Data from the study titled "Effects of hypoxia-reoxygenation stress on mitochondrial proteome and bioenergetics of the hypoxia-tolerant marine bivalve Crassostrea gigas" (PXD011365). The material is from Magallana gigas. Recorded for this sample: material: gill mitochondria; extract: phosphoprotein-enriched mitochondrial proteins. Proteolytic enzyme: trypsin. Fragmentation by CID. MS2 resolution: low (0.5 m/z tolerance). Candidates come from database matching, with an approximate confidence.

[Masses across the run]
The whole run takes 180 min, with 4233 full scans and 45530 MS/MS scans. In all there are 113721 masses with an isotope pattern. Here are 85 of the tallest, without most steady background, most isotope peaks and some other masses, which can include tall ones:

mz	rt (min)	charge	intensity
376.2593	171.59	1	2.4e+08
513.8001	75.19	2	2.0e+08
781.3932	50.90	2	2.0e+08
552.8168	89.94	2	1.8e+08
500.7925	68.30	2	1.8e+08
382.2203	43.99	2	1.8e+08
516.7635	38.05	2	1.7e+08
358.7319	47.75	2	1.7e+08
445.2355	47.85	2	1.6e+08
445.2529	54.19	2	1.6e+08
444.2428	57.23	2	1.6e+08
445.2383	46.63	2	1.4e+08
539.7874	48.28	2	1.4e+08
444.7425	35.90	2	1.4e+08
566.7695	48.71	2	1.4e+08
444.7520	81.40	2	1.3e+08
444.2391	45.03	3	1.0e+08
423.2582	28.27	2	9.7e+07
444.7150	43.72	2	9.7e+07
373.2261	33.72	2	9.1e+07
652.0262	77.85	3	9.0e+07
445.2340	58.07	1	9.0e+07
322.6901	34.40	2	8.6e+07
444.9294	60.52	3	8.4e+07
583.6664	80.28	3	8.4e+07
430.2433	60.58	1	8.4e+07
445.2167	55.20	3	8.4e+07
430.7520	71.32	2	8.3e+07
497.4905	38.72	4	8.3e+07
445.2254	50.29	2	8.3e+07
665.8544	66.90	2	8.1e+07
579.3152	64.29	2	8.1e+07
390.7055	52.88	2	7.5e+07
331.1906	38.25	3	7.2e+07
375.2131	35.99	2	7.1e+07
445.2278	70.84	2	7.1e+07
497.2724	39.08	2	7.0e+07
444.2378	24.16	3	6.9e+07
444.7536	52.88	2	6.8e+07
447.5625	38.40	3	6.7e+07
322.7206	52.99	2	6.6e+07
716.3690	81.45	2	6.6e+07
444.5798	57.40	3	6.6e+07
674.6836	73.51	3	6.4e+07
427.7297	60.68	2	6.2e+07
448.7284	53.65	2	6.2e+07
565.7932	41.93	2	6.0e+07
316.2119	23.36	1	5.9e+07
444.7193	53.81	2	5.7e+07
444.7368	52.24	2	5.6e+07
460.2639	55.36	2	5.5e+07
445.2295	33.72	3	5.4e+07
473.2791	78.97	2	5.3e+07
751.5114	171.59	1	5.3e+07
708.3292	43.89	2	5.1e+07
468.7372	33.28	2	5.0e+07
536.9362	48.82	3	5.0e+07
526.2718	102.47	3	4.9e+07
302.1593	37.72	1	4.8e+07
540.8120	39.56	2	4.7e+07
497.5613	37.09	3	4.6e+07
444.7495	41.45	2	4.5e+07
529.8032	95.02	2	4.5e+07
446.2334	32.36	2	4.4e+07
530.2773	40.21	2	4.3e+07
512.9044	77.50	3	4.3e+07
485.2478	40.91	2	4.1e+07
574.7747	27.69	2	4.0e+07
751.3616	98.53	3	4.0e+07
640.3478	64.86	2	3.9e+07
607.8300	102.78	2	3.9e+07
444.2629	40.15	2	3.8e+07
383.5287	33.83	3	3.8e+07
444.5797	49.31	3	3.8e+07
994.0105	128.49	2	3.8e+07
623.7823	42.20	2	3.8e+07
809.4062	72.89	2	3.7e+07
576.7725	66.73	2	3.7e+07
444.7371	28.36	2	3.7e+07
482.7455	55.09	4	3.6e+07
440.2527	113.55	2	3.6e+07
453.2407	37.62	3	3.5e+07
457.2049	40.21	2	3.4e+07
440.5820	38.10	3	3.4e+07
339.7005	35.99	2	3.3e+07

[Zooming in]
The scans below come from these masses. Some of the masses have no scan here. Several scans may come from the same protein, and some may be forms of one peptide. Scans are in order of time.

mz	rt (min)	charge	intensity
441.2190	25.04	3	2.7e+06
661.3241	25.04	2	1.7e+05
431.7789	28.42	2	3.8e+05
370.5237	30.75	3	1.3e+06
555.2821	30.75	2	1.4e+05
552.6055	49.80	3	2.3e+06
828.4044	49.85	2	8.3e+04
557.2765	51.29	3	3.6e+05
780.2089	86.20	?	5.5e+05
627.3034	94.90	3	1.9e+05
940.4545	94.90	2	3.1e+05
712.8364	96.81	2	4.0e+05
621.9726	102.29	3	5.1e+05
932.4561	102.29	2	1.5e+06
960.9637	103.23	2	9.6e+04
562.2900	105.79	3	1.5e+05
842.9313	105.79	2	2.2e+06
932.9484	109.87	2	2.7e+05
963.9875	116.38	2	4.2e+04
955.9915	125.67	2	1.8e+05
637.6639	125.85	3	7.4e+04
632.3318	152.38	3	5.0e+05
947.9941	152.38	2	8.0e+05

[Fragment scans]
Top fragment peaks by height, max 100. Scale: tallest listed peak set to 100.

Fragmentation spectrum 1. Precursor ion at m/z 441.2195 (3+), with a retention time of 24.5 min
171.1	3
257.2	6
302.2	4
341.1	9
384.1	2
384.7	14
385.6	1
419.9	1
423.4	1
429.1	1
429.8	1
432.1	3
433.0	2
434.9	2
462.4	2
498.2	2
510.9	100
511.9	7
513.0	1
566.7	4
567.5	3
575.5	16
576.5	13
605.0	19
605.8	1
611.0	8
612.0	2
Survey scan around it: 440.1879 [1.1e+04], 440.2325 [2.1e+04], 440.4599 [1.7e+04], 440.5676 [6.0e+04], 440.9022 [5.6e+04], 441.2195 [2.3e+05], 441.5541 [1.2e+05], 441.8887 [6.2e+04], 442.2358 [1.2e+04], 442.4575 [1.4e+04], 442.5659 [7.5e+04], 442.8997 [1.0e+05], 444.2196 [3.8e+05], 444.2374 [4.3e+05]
Proposed peptide: IGMPGNAAHPNSR
Posterior probability: 0.90
From: a variant or close relative of phosphoenolpyruvate carboxykinase (GTP) (A0A8W8KGE8, Magallana gigas)
Peak assignments:
b2 171.1
b3 302.2
y6 2+ or y10 3+ 341.1
y11 3+ 384.7
y10 2+ 510.9
y12 2+ 605.0

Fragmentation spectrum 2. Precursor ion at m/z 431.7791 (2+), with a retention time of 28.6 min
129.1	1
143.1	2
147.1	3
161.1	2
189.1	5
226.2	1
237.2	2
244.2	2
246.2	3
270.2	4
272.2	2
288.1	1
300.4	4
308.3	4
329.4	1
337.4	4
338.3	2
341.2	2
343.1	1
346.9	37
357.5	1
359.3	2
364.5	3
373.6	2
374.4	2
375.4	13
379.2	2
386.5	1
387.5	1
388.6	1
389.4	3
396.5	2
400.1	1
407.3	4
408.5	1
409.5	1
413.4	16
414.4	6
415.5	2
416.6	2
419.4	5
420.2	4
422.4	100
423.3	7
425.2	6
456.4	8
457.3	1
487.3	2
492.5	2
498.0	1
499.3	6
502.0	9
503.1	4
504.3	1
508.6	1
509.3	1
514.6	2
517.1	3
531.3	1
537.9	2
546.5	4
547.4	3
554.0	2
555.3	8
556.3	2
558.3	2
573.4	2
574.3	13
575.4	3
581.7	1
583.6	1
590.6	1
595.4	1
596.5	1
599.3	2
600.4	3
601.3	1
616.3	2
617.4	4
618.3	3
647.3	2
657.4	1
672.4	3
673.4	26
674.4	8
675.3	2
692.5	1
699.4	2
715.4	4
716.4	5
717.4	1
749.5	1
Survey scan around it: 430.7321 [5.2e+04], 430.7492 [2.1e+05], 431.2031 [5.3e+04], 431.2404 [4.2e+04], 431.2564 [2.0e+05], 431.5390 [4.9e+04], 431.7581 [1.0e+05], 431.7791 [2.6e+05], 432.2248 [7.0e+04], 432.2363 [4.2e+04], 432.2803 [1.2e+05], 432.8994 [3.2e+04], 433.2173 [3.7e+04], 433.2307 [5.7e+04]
Proposed peptide: LGHVPIVK
Posterior probability: 0.99
From: phosphoenolpyruvate carboxykinase (GTP) (A0A8W8KGE8, Magallana gigas)
Peak assignments:
y1 147.1
y2 246.2
b3 308.3
y6 2+ 346.9
y3 359.3
y7 2+ 375.4
b4-H2O 389.4
b4 407.3
b4 13C 408.5
prec-H2O 2+ 422.4
y4 456.4
y4 13C 457.3
y5 555.3
y5 13C 556.3
b6-H2O 599.3
b6 617.4
b7 716.4
b7 13C 717.4

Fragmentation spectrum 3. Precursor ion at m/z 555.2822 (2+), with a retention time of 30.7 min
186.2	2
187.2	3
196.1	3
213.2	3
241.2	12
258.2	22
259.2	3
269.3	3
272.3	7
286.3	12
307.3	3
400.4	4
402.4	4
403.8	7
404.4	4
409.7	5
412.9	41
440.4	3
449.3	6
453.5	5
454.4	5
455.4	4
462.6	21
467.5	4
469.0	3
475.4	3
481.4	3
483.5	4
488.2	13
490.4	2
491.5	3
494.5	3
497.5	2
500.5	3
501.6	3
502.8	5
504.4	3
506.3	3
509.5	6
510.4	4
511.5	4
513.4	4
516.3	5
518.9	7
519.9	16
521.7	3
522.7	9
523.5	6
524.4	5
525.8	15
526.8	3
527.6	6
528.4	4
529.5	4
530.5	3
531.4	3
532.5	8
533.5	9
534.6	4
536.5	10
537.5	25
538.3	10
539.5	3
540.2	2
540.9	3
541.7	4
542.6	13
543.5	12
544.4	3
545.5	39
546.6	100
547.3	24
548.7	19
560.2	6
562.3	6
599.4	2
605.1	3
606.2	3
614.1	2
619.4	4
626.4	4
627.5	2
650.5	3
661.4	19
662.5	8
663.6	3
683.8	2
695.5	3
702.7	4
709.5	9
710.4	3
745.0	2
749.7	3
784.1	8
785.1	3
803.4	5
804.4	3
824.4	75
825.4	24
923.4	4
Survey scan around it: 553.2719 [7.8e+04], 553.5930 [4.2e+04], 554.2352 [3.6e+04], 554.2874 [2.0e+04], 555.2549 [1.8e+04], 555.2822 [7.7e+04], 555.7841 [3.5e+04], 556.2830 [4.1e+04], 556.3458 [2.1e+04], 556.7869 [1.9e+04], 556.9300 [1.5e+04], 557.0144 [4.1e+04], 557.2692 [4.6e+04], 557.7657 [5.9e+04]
Proposed peptide: WVYTC[Carbamidomethyl]KPR
Posterior probability: 0.99
From: phosphoenolpyruvate carboxykinase (GTP) (A0A8W8KGE8, Magallana gigas)
Peak assignments:
a2 258.2
y2 272.3
b2 286.3
y3 400.4
y6 2+ 412.9
b3 449.3
y7 2+ 462.6
prec-H2O 2+ 546.6
y4 560.2
y5 661.4
y5 13C 662.5
y6 824.4
y6 13C 825.4
y7 923.4

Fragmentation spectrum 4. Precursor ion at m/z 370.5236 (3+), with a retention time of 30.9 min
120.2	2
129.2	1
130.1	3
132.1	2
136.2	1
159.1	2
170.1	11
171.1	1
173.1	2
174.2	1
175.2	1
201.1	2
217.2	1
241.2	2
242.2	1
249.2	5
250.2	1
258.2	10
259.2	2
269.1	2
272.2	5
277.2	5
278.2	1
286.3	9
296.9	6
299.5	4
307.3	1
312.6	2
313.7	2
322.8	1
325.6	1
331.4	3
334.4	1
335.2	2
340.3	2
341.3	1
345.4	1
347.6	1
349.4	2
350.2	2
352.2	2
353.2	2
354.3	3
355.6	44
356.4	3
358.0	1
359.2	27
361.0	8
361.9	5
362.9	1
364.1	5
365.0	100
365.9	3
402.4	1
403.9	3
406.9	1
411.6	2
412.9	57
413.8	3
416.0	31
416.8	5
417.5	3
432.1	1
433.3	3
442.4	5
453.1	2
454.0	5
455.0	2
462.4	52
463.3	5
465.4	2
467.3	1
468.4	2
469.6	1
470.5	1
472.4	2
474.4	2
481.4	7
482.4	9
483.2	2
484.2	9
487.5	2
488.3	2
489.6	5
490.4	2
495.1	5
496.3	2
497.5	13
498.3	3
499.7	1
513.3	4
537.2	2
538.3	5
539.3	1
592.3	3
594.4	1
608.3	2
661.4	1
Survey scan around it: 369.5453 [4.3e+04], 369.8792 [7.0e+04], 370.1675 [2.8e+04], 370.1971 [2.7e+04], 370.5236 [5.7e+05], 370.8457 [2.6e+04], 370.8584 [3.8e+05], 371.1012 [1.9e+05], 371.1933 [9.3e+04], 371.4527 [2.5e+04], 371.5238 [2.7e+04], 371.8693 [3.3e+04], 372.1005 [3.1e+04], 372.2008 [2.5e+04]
Same neutral mass as scan 3, in a different charge state and at about the same time. Recurring here: that scan's b2, y6 2+ and y7 2+.
Proposed peptide: WVYTC[Carbamidomethyl]KPR
Posterior probability: 0.75
From: phosphoenolpyruvate carboxykinase (GTP) (A0A8W8KGE8, Magallana gigas), if the peptide is right
Peak assignments:
a2 258.2
b2 286.3
b5 2+ 355.6
y6 2+ 412.9
y7 2+ 462.4

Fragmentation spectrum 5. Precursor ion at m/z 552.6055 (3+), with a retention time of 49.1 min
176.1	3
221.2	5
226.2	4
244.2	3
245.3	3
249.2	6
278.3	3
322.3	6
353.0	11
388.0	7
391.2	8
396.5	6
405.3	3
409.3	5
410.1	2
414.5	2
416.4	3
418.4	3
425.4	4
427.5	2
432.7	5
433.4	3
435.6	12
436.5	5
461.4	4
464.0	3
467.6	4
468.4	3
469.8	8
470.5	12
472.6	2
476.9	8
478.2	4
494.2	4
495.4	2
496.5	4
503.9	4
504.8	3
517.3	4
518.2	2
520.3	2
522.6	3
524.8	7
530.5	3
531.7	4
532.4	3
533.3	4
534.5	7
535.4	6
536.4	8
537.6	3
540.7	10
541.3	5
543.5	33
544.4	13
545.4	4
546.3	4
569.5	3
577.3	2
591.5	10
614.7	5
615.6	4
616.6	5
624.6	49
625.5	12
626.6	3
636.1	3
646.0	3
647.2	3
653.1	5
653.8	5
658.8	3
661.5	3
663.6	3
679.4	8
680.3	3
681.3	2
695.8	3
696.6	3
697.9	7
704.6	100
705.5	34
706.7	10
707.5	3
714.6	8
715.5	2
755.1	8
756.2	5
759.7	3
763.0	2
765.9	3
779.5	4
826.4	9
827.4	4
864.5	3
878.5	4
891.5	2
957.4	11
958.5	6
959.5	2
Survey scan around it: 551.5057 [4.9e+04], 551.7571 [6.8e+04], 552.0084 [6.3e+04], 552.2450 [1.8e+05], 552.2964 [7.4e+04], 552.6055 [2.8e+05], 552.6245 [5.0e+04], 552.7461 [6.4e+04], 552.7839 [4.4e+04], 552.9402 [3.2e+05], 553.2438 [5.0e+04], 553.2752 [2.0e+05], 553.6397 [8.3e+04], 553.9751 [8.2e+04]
Proposed peptide: FTC[Carbamidomethyl]PASQC[Carbamidomethyl]PIIHPK
Posterior probability: 0.99
From: phosphoenolpyruvate carboxykinase (GTP) (A0A8W8KGE8, Magallana gigas)
Peak assignments:
y2 244.2
b2 249.2
y6 2+ 353.0
b3 409.3
y9 2+ 540.7
b5 577.3
y11 2+ 624.6
y6 or y12 2+ 704.6
y7 864.5

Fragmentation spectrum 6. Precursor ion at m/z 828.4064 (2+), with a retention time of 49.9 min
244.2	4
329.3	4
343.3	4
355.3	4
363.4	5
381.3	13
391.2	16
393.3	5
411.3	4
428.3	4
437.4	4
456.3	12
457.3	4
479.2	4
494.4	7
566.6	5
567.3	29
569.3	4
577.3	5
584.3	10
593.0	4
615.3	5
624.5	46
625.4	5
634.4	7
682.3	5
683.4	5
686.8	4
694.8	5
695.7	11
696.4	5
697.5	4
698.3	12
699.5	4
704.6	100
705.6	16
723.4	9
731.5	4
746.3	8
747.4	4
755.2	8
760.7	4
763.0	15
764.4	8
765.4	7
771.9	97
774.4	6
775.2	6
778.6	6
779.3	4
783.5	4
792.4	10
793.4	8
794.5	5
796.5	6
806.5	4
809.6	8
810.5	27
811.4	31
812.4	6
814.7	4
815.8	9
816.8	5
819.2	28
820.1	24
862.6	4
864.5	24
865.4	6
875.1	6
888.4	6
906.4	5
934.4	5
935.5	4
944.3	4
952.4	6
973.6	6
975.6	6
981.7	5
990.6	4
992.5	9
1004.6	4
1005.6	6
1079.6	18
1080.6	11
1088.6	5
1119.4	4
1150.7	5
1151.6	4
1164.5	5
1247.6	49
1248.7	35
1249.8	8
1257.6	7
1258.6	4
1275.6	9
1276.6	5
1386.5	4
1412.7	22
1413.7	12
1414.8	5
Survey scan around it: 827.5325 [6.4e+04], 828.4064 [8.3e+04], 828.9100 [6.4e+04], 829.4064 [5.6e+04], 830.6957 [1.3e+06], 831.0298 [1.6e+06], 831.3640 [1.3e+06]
Same neutral mass as scan 5, in a different charge state. Recurring here: that scan's b5, y2, y7 and y11 2+.
Proposed peptide: FTC[Carbamidomethyl]PASQC[Carbamidomethyl]PIIHPK
Posterior probability: 0.99
From: phosphoenolpyruvate carboxykinase (GTP) (A0A8W8KGE8, Magallana gigas)
Peak assignments:
y2 244.2
y3 381.3
b3-H2O 391.2
y4 494.4
b5 577.3
y11 2+ 624.5
y6 or y12 2+ 704.6
a7 764.4
b7-H2O 774.4
b7 792.4
prec-H2O 2+ 819.2
y7 864.5
y7 13C 865.4
b8-H2O 934.4
b8 952.4
y8-NH3 975.6
y8 992.5
y9 1079.6
y9 13C 1080.6
y10 1150.7
y10 13C 1151.6
y11 1247.6
y11 13C 1248.7
b11-H2O 1257.6
b11 1275.6
b11 13C 1276.6
b12 1412.7
b12 13C 1413.7

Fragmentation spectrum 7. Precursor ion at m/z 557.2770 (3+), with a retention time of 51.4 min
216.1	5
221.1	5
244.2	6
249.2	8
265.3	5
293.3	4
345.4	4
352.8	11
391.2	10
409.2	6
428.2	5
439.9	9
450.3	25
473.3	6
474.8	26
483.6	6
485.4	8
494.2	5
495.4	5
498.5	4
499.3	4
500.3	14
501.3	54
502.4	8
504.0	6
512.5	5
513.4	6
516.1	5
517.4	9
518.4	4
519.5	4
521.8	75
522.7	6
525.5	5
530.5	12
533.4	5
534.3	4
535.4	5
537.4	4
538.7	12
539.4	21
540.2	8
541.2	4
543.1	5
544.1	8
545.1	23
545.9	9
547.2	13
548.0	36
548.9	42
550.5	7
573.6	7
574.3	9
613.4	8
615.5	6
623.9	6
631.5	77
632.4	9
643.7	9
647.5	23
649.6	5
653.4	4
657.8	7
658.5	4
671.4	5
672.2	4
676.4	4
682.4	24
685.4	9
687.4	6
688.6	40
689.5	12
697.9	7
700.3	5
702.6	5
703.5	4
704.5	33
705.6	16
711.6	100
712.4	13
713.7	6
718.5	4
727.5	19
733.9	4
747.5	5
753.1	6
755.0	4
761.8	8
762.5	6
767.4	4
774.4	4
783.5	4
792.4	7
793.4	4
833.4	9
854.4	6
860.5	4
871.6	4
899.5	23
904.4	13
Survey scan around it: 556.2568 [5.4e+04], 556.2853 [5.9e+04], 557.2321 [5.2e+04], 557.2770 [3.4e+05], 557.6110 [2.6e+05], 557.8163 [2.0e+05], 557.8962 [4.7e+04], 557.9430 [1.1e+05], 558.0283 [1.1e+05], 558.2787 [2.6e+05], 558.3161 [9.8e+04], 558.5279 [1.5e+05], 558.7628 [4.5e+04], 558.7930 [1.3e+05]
Against scan 6, the neutral mass is about 14.01 Da heavier. Shared peaks include that scan's b7, y2 and y4. Shifted by that mass, divided by the ion's charge: scan 6's y11 2+ to 631.5.
Proposed peptide: FTC[Carbamidomethyl]PASQC[Propionamide]PIIHPK
Posterior probability: 0.90
From: phosphoenolpyruvate carboxykinase (GTP) (A0A8W8KGE8, Magallana gigas)
Peak assignments:
y2 244.2
b2 249.2
y6 2+ 352.8
b3-H2O 391.2
b3 409.2
y7 2+ 439.9
y12 3+ or b8-H2O 2+ 474.8
y4 494.2
y9 2+ 547.2
y11 2+ 631.5
y6 704.5
y6 13C 705.6
y12 2+ 711.6
b7 792.4
b7 13C 793.4

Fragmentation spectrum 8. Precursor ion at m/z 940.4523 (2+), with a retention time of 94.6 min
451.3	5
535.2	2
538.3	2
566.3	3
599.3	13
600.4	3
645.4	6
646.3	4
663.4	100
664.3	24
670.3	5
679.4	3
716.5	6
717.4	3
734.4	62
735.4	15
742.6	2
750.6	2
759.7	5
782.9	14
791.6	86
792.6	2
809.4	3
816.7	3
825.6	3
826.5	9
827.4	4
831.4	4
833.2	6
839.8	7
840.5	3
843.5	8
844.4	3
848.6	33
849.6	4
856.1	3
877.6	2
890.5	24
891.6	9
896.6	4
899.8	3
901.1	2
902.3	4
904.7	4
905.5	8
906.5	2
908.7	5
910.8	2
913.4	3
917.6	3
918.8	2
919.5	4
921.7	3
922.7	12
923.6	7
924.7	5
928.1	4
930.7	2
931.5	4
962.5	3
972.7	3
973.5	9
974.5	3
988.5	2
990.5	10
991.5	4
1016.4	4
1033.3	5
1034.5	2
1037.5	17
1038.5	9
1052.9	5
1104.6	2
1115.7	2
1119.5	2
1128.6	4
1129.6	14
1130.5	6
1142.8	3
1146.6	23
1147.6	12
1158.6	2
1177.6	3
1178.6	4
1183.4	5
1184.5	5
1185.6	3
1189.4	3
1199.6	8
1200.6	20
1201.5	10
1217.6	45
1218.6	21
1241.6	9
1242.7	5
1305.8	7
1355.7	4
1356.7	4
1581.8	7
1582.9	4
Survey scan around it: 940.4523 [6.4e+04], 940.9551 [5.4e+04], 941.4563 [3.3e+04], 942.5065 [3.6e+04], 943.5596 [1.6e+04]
Proposed peptide: AINPENGFFGVAPGTNM[Oxidation]K
Posterior probability: 0.99
From: phosphoenolpyruvate carboxykinase (GTP) (A0A8W8KGE8, Magallana gigas)
Peak assignments:
y5 566.3
y6-H2O 645.4
y6 663.4
y6 13C 664.3
b7-NH3 679.4
y7-H2O 716.5
y7 734.4
y7 13C 735.4
y15 2+ 791.6
b8-NH3 826.5
b8-NH3 13C 827.4
b8 843.5
b8 13C 844.4
y16 2+ 848.6
y9 890.5
y9 13C 891.6
a9 962.5
b9-NH3 973.5
b9-NH3 13C 974.5
b9 990.5
b9 13C 991.5
y10 1037.5
y10 13C 1038.5
b11-H2O 1128.6
b11-NH3 1129.6
b11-NH3 13C 1130.5
b11 1146.6
b11 13C 1147.6
b12-H2O 1199.6
b12-NH3 1200.6
b12-NH3 13C 1201.5
b12 1217.6
b12 13C 1218.6
y12 1241.6
y12 13C 1242.7
y13 1355.7
y13 13C 1356.7
y15 1581.8
y15 13C 1582.9

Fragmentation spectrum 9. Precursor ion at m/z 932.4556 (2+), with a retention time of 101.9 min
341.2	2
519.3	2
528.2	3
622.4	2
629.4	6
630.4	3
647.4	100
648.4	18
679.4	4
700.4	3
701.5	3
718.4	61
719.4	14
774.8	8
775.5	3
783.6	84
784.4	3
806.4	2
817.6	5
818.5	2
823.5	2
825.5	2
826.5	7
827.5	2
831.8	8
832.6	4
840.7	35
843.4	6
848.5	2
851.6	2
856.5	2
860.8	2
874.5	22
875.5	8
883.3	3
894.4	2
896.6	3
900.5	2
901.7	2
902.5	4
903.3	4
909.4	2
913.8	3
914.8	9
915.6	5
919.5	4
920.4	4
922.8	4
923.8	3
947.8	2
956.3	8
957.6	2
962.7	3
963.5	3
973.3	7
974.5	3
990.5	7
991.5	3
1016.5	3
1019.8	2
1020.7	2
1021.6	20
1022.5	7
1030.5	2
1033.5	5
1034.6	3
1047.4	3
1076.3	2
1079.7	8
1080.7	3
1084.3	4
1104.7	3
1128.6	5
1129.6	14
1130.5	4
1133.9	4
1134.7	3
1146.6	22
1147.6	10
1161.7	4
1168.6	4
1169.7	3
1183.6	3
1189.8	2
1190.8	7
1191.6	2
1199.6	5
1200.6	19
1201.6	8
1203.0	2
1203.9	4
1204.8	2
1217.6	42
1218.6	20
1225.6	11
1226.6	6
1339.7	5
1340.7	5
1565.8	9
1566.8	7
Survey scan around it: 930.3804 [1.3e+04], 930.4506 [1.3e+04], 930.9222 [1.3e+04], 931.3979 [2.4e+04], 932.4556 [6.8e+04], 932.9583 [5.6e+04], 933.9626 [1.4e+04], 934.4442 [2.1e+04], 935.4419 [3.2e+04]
Compared with scan 8, the neutral mass is about 15.99 Da lighter. The peaks in common include that scan's b8, b9, b11 and b12. Moved by the same mass: scan 8's y6 to 647.4, y7 to 718.4, y9 to 874.5, y10 to 1021.6, y12 to 1225.6.
Proposed peptide: AINPENGFFGVAPGTNMK
Posterior probability: 0.99
From: phosphoenolpyruvate carboxykinase (GTP) (A0A8W8KGE8, Magallana gigas)
Peak assignments:
b6-NH3 622.4
y6-H2O 629.4
y6 647.4
y6 13C 648.4
b7-NH3 679.4
y7-H2O 700.4
y7 718.4
y7 13C 719.4
y15 2+ 783.6
y8 817.6
y8 13C 818.5
b8-H2O 825.5
b8-NH3 826.5
b8-NH3 13C 827.5
y16 2+ 840.7
b8 843.4
y9-H2O 856.5
y9 874.5
y9 13C 875.5
b9 990.5
b9 13C 991.5
y10 1021.6
y10 13C 1022.5
b10-NH3 1030.5
b11-H2O 1128.6
b11-NH3 1129.6
b11-NH3 13C 1130.5
b11 1146.6
b11 13C 1147.6
y11 1168.6
y11 13C 1169.7
b12-H2O 1199.6
b12-NH3 1200.6
b12-NH3 13C 1201.6
b12 1217.6
b12 13C 1218.6
y12 1225.6
y12 13C 1226.6
y13 1339.7
y13 13C 1340.7
y15 1565.8
y15 13C 1566.8

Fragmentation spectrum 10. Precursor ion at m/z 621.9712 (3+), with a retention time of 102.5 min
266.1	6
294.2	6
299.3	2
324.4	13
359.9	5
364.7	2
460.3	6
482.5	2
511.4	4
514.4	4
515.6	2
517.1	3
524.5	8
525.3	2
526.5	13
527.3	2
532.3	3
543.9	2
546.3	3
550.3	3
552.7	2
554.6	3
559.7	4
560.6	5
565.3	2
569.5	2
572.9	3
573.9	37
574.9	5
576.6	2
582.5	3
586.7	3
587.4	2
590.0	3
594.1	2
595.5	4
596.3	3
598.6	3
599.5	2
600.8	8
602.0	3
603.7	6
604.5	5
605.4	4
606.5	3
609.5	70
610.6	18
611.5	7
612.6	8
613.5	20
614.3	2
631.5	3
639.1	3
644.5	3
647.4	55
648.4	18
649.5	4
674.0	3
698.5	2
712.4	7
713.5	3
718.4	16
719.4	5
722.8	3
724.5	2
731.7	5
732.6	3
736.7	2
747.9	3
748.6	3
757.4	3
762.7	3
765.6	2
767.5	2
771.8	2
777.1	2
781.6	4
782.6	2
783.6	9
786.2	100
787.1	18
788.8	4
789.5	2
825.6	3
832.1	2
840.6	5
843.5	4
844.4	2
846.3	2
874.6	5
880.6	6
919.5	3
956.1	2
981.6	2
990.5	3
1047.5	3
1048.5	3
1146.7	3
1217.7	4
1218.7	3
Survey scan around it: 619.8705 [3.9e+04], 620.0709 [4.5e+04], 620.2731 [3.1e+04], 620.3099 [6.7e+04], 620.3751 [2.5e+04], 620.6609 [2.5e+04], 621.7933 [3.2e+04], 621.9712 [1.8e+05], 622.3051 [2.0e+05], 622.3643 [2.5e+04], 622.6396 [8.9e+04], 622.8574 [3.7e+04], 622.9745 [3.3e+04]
The same neutral mass as scan 9, at another charge. Shared peaks include scan 9's b8, b9, b11, b12, y6, y7, y9 and y15 2+.
Proposed peptide: AINPENGFFGVAPGTNMK
Posterior probability: 0.99
From: phosphoenolpyruvate carboxykinase (GTP) (A0A8W8KGE8, Magallana gigas)
Peak assignments:
b3 299.3
y6 2+ 324.4
b10 2+ 524.5
y5 550.3
b11 2+ 573.9
b12-H2O 2+ or b12-NH3 2+ 600.8
b12 2+ 609.5
y12 2+ 613.5
y6 647.4
y6 13C 648.4
y7 718.4
y7 13C 719.4
y15 2+ 783.6
b8 843.5
b8 13C 844.4
y9 874.6
b9 990.5
b10 1047.5
b10 13C 1048.5
b11 1146.7
b12 1217.7
b12 13C 1218.7

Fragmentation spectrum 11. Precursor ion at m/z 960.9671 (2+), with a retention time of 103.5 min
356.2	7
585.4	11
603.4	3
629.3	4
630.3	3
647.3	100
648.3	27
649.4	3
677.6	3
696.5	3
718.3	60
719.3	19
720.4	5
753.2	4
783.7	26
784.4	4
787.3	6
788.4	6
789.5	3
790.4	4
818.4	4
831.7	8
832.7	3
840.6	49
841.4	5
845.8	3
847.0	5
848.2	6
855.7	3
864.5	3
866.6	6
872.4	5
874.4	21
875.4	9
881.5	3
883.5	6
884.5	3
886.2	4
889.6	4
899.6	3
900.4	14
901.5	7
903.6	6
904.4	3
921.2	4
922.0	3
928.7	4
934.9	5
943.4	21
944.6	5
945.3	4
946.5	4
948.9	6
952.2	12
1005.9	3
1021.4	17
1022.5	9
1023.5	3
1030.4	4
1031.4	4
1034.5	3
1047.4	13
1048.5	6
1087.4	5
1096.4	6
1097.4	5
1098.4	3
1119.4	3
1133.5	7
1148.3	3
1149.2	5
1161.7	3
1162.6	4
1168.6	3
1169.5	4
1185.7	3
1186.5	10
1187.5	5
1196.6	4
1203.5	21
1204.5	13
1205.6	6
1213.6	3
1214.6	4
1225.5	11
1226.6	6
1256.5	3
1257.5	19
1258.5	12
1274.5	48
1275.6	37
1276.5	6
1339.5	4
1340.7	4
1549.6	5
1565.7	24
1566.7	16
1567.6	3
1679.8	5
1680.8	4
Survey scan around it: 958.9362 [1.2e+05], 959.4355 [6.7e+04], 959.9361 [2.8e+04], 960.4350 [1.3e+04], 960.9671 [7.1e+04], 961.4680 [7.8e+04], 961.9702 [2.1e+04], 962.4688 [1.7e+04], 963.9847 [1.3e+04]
Relative to scan 9, the neutral mass is about 57.02 Da heavier. Shared peaks include that scan's y9, y10, y11, y12, y13, y15, y15 2+ and y16 2+. Shifted by that mass: scan 9's b8 to 900.4, b9 to 1047.4, b11 to 1203.5, b12 to 1274.5.
Proposed peptide: [Carbamidomethyl]-AINPENGFFGVAPGTNMK
Posterior probability: 0.75
From: phosphoenolpyruvate carboxykinase (GTP) (A0A8W8KGE8, Magallana gigas), if the peptide is right
Peak assignments:
b3 356.2
y6-H2O 629.3
y6 647.3
y6 13C 648.3
y7 718.3
y7 13C 719.3
y15 2+ 783.7
y16 2+ 840.6
a8 872.4
y9 874.4
y9 13C 875.4
b8 900.4
b8 13C 901.5
prec-H2O 2+ 952.2
y10 1021.4
y10 13C 1022.5
b9-NH3 1030.4
b9-NH3 13C 1031.4
b9 1047.4
b9 13C 1048.5
b10-NH3 1087.4
y11 1168.6
b11-NH3 1186.5
b11-NH3 13C 1187.5
b11 1203.5
b11 13C 1204.5
y12 1225.5
y12 13C 1226.6
b12-H2O 1256.5
b12-NH3 1257.5
b12-NH3 13C 1258.5
b12 1274.5
b12 13C 1275.6
y13 1339.5
y13 13C 1340.7
y15 1565.7
y15 13C 1566.7
y16 1679.8
y16 13C 1680.8

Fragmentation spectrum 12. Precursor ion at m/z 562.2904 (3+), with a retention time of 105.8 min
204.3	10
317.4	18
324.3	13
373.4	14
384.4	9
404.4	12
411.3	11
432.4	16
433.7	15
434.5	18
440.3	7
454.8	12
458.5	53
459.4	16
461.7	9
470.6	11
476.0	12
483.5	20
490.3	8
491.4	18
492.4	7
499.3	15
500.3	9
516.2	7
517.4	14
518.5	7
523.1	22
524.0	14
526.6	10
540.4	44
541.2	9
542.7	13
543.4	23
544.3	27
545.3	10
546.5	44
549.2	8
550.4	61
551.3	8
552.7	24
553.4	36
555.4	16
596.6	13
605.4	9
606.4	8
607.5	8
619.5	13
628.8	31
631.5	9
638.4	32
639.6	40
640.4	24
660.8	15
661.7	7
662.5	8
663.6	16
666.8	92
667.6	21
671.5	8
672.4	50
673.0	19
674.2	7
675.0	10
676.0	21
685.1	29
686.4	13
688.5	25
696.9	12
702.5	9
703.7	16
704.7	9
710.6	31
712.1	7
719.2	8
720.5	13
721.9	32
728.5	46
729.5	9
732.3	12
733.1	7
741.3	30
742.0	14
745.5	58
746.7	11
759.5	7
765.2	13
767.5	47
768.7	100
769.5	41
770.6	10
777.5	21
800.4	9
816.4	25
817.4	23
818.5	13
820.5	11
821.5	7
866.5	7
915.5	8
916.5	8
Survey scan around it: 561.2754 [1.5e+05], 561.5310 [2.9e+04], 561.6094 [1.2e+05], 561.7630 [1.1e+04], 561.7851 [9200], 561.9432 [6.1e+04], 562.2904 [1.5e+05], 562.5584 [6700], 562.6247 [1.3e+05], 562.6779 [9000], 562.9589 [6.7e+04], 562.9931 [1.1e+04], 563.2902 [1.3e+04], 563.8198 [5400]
Proposed peptide: EIVSFGSGYGGNSLLGK
Posterior probability: 0.99
From: phosphoenolpyruvate carboxykinase (GTP) (A0A8W8KGE8, Magallana gigas)
Peak assignments:
y2 204.3
y8 2+ 373.4
y9 2+ 454.8
y10 2+ 483.5
b10-H2O 2+ 490.3
b10 2+ or y5-H2O 499.3
y5 517.4
y12 2+ 555.4
y13 2+ or b13 2+ 628.8
y6 631.5
y14 2+ 672.4
b14 2+ 685.1
y7 688.5
b7 720.5
y15 2+ 721.9
b15 2+ 741.3
y8 745.5
y8 13C 746.7
b8 777.5

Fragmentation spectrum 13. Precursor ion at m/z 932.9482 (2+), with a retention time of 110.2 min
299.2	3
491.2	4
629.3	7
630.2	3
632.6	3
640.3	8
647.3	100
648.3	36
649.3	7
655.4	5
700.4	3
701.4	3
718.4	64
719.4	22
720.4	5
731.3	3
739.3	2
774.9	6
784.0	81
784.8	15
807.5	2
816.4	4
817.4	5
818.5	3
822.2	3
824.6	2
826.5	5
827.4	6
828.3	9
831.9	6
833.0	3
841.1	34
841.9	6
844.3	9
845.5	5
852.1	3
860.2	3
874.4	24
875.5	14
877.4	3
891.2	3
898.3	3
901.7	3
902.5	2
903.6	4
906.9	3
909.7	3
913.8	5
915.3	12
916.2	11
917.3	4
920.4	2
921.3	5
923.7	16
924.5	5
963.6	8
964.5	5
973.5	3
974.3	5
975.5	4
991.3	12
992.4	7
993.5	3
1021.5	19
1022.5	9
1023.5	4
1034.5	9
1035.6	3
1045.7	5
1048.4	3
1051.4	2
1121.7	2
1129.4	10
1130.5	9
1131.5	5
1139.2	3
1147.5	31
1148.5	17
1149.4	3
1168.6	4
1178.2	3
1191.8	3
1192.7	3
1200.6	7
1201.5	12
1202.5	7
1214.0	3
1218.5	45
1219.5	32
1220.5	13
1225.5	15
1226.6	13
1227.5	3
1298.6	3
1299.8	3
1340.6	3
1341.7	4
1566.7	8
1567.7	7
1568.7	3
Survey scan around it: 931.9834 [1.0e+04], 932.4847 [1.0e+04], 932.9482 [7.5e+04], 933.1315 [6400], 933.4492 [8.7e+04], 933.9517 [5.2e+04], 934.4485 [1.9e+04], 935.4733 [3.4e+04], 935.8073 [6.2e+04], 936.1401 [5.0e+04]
Compared with scan 9, this peptide measures about 0.99 Da heavier. Recurring here: that scan's y7, y8, y9, y10, y11, y12, y15 2+ and y16 2+.
Proposed peptide: AINPEN[Deamidated]GFFGVAPGTNMK
Posterior probability: 0.98
From: phosphoenolpyruvate carboxykinase (GTP) (A0A8W8KGE8, Magallana gigas)
Peak assignments:
b3 299.2
y6-H2O 629.3
b6 640.3
y6 647.3
y6 13C 648.3
y7-H2O 700.4
y7-NH3 701.4
y7 718.4
y7 13C 719.4
y15 2+ 784.0
a8 816.4
y8 817.4
y8 13C 818.5
b8-H2O 826.5
b8-NH3 827.4
y16 2+ 841.1
b8 844.3
y9 874.4
y9 13C 875.5
prec-H2O 2+ 923.7
b9-NH3 974.3
b9-NH3 13C 975.5
b9 991.3
b9 13C 992.4
y10 1021.5
y10 13C 1022.5
b10 1048.4
b11-H2O 1129.4
b11-H2O 13C 1130.5
b11 1147.5
b11 13C 1148.5
y11 1168.6
b12-H2O 1200.6
b12-NH3 1201.5
b12-NH3 13C 1202.5
b12 1218.5
b12 13C 1219.5
y12 1225.5
y12 13C 1226.6
b13-NH3 1298.6
y13 1340.6
y15 1566.7
y15 13C 1567.7

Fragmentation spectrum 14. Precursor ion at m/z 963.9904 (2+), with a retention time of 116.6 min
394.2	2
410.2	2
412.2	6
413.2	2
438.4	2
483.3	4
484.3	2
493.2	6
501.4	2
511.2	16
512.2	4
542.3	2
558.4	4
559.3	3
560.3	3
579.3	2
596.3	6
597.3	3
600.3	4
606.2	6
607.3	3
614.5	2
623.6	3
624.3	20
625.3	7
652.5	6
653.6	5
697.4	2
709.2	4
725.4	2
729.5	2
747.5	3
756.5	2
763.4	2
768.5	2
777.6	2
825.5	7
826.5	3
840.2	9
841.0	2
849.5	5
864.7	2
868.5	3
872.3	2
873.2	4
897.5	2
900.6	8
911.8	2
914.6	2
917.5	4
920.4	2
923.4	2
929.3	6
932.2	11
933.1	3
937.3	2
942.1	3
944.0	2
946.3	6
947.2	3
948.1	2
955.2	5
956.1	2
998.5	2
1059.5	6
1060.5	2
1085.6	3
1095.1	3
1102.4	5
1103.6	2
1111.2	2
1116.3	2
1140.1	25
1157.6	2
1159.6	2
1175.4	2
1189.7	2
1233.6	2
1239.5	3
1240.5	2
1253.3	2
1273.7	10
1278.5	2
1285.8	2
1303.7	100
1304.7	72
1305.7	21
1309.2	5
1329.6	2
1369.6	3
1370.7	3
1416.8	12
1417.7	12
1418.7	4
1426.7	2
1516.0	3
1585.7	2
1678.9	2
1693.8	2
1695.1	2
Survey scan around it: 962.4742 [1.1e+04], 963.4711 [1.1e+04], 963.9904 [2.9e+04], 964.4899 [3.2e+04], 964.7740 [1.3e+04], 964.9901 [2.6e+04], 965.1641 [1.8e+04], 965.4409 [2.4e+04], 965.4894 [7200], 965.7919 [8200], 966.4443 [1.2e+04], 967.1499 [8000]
Proposed peptide: TM[Oxidation]YVIPFSM[Oxidation]GPIGGPLSK
Posterior probability: 0.99
From: phosphoenolpyruvate carboxykinase (GTP) (A0A8W8KGE8, Magallana gigas)
Peak assignments:
b3 412.2
b3 13C 413.2
b4-H2O 493.2
y5 501.4
b4 511.2
b4 13C 512.2
y6 558.4
a5 596.3
b5 624.3
b5 13C 625.3
y13 2+ 652.5
y8 768.5
y9 825.5
y9 13C 826.5
y16 2+ 840.2
b7 868.5
y11 1059.5
y11 13C 1060.5
b9 1102.4
b9 13C 1103.6
y13-H2O 1285.8
y13 1303.7
y13 13C 1304.7
b12 1369.6
y14 1416.8
y14 13C 1417.7
b13 1426.7
y16 1678.9
b16 1693.8

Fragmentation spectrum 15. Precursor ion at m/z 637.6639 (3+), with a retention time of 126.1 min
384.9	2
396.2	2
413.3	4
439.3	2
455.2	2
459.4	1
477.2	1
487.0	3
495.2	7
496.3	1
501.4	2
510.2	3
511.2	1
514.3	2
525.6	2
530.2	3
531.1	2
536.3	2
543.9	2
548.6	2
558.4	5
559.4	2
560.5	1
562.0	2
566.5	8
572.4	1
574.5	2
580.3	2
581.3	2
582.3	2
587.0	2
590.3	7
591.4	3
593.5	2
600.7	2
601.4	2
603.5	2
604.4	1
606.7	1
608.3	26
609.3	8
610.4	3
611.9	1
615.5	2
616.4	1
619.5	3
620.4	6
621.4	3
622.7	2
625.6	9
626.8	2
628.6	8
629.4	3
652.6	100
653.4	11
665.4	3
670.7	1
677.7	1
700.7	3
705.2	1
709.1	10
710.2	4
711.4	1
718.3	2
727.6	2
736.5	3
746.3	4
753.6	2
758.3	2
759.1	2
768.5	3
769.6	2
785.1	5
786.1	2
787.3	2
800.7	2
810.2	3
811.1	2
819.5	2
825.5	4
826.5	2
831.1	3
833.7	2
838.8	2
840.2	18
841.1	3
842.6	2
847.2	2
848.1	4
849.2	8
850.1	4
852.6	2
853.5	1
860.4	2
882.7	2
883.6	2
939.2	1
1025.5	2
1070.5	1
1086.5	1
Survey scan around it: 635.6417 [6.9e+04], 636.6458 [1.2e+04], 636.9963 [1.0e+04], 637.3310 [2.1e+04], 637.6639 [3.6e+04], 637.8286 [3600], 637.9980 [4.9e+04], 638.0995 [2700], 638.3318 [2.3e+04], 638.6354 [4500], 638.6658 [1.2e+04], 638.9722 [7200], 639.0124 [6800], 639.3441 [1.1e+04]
Relative to scan 14, the neutral mass is about 16.00 Da lighter. Recurring here: scan 14's y5, y6, y8, y9, y13 2+ and y16 2+. Moved by the same mass: that scan's b3 to 396.2, b4 to 495.2, b5 to 608.3.
Proposed peptide: TMYVIPFSM[Oxidation]GPIGGPLSK
Posterior probability: 0.99
From: phosphoenolpyruvate carboxykinase (GTP) (A0A8W8KGE8, Magallana gigas)
Peak assignments:
b3 396.2
y9 2+ 413.3
y10 2+ 487.0
b4 495.2
b4 13C 496.3
y5 501.4
y6 558.4
y6 13C 559.4
b5-H2O 590.3
b5-H2O 13C 591.4
b5 608.3
b5 13C 609.3
y13 2+ 652.6
y14 2+ 709.1
y8 768.5
y8 13C 769.6
y9 825.5
y9 13C 826.5
y16 2+ 840.2

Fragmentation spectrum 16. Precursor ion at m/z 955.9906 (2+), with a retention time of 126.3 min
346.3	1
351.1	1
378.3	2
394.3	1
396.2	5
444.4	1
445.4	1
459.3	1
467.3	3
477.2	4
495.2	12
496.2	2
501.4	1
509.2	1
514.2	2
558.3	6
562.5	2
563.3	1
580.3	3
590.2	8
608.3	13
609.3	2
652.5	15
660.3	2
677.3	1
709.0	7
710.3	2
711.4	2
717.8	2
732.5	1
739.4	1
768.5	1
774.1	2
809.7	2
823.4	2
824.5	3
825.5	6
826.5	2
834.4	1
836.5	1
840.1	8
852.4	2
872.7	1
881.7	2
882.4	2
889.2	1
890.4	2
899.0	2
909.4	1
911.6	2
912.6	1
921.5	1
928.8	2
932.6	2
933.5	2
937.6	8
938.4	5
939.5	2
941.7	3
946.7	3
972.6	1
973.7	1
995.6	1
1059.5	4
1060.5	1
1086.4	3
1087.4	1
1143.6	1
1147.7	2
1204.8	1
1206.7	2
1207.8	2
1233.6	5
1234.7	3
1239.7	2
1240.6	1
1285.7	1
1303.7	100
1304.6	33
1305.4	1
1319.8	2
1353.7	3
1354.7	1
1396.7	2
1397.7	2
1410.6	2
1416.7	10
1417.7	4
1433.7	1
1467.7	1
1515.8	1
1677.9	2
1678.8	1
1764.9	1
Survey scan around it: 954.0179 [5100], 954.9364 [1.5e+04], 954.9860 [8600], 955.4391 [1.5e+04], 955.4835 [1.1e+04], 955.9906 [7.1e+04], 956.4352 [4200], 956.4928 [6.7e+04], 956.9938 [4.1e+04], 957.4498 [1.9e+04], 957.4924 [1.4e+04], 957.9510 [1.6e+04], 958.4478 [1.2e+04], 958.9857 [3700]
Same neutral mass as scan 15, in a different charge state and at about the same time. Shared peaks include scan 15's b3, b4, b5, y6, y9, y13 2+, y14 2+ and y16 2+.
Proposed peptide: TMYVIPFSM[Oxidation]GPIGGPLSK
Posterior probability: 0.99
From: phosphoenolpyruvate carboxykinase (GTP) (A0A8W8KGE8, Magallana gigas)
Peak assignments:
b3 396.2
a4 467.3
b4-H2O 477.2
b4 495.2
b4 13C 496.2
y6 558.3
a5 580.3
b5-H2O 590.2
b5 608.3
b5 13C 609.3
y13 2+ 652.5
y14 2+ 709.0
a7 824.5
y9 825.5
y9 13C 826.5
y16 2+ 840.1
b8 939.5
y11 1059.5
y11 13C 1060.5
b9 1086.4
b9 13C 1087.4
y12 1206.7
y12 13C 1207.8
y13 1303.7
y13 13C 1304.6
b12 1353.7
b12 13C 1354.7
y14 1416.7
y14 13C 1417.7

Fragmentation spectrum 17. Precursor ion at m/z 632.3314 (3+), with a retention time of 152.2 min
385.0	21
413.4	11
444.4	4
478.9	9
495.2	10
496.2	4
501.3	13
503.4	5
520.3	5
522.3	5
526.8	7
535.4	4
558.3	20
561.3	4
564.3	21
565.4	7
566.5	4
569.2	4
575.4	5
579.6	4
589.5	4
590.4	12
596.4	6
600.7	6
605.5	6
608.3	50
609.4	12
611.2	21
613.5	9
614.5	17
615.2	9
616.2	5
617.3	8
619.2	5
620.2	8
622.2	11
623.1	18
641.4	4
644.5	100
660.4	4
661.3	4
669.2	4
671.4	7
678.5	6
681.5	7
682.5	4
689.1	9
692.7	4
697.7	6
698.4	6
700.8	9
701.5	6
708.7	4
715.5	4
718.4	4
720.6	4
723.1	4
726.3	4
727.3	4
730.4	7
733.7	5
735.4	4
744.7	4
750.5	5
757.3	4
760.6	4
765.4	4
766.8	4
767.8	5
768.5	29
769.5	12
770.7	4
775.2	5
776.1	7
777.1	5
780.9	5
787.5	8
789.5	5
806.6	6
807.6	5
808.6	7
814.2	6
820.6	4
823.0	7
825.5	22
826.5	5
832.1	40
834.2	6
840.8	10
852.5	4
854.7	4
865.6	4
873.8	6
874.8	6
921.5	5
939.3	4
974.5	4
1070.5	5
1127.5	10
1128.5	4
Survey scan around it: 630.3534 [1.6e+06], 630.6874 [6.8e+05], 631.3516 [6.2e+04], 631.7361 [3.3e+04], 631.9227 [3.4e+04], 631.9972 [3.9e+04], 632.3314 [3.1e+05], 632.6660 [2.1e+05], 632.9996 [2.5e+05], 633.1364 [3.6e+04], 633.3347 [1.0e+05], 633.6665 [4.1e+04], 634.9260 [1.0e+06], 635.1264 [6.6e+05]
Against scan 16, the neutral mass is about 15.99 Da lighter. Shared peaks include scan 16's b4, b5, y6 and y9. Moved by the same mass, divided by the ion's charge: that scan's b9 to 1070.5, y13 2+ to 644.5, y14 2+ to 700.8, y16 2+ to 832.1.
Proposed peptide: TMYVIPFSMGPIGGPLSK
Posterior probability: 0.99
From: phosphoenolpyruvate carboxykinase (GTP) (A0A8W8KGE8, Magallana gigas)
Peak assignments:
y8 2+ 385.0
y9 2+ 413.4
y10 2+ 478.9
b4 495.2
b4 13C 496.2
y5 501.3
y6 558.3
b10 2+ 564.3
b5 608.3
b5 13C 609.4
y13 2+ 644.5
y7 671.4
b13-H2O 2+ 689.1
y14 2+ 700.8
y8 768.5
y8 13C 769.5
y9 825.5
y9 13C 826.5
y16 2+ 832.1
b7 852.5
b8-H2O 921.5
b9 1070.5
b10 1127.5
b10 13C 1128.5

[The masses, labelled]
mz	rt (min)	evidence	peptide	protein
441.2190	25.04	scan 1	IGMPGNAAHPNSR	a variant or close relative of phosphoenolpyruvate carboxykinase (GTP) (A0A8W8KGE8)
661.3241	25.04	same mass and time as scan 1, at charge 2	IGMPGNAAHPNSR	a variant or close relative of phosphoenolpyruvate carboxykinase (GTP) (A0A8W8KGE8)
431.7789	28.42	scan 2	LGHVPIVK	phosphoenolpyruvate carboxykinase (GTP) (A0A8W8KGE8)
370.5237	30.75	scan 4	WVYTC[Carbamidomethyl]KPR (uncertain)	phosphoenolpyruvate carboxykinase (GTP) (A0A8W8KGE8), if the peptide is right
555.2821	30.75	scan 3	WVYTC[Carbamidomethyl]KPR	phosphoenolpyruvate carboxykinase (GTP) (A0A8W8KGE8)
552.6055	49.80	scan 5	FTC[Carbamidomethyl]PASQC[Carbamidomethyl]PIIHPK	phosphoenolpyruvate carboxykinase (GTP) (A0A8W8KGE8)
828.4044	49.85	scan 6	FTC[Carbamidomethyl]PASQC[Carbamidomethyl]PIIHPK	phosphoenolpyruvate carboxykinase (GTP) (A0A8W8KGE8)
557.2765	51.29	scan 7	FTC[Carbamidomethyl]PASQC[Propionamide]PIIHPK	phosphoenolpyruvate carboxykinase (GTP) (A0A8W8KGE8)
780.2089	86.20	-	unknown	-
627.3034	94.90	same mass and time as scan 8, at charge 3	AINPENGFFGVAPGTNM[Oxidation]K	phosphoenolpyruvate carboxykinase (GTP) (A0A8W8KGE8)
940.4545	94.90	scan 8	AINPENGFFGVAPGTNM[Oxidation]K	phosphoenolpyruvate carboxykinase (GTP) (A0A8W8KGE8)
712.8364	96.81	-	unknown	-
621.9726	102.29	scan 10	AINPENGFFGVAPGTNMK	phosphoenolpyruvate carboxykinase (GTP) (A0A8W8KGE8)
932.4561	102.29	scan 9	AINPENGFFGVAPGTNMK	phosphoenolpyruvate carboxykinase (GTP) (A0A8W8KGE8)
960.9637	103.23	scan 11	[Carbamidomethyl]-AINPENGFFGVAPGTNMK (uncertain)	phosphoenolpyruvate carboxykinase (GTP) (A0A8W8KGE8), if the peptide is right
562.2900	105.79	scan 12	EIVSFGSGYGGNSLLGK	phosphoenolpyruvate carboxykinase (GTP) (A0A8W8KGE8)
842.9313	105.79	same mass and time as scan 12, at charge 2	EIVSFGSGYGGNSLLGK	phosphoenolpyruvate carboxykinase (GTP) (A0A8W8KGE8)
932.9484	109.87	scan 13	AINPEN[Deamidated]GFFGVAPGTNMK	phosphoenolpyruvate carboxykinase (GTP) (A0A8W8KGE8)
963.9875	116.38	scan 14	TM[Oxidation]YVIPFSM[Oxidation]GPIGGPLSK	phosphoenolpyruvate carboxykinase (GTP) (A0A8W8KGE8)
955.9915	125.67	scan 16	TMYVIPFSM[Oxidation]GPIGGPLSK	phosphoenolpyruvate carboxykinase (GTP) (A0A8W8KGE8)
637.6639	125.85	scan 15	TMYVIPFSM[Oxidation]GPIGGPLSK	phosphoenolpyruvate carboxykinase (GTP) (A0A8W8KGE8)
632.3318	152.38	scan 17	TMYVIPFSMGPIGGPLSK	phosphoenolpyruvate carboxykinase (GTP) (A0A8W8KGE8)
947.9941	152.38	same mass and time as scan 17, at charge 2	TMYVIPFSMGPIGGPLSK	phosphoenolpyruvate carboxykinase (GTP) (A0A8W8KGE8)

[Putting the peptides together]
- Scans 1, 2, 3, 5, 6, 7, 8, 9, 10, 12, 13, 14, 15, 16 and 17: 7 peptides of phosphoenolpyruvate carboxykinase (GTP) (A0A8W8KGE8, Magallana gigas) or of its close relatives. Scans 4 and 11 may belong here too.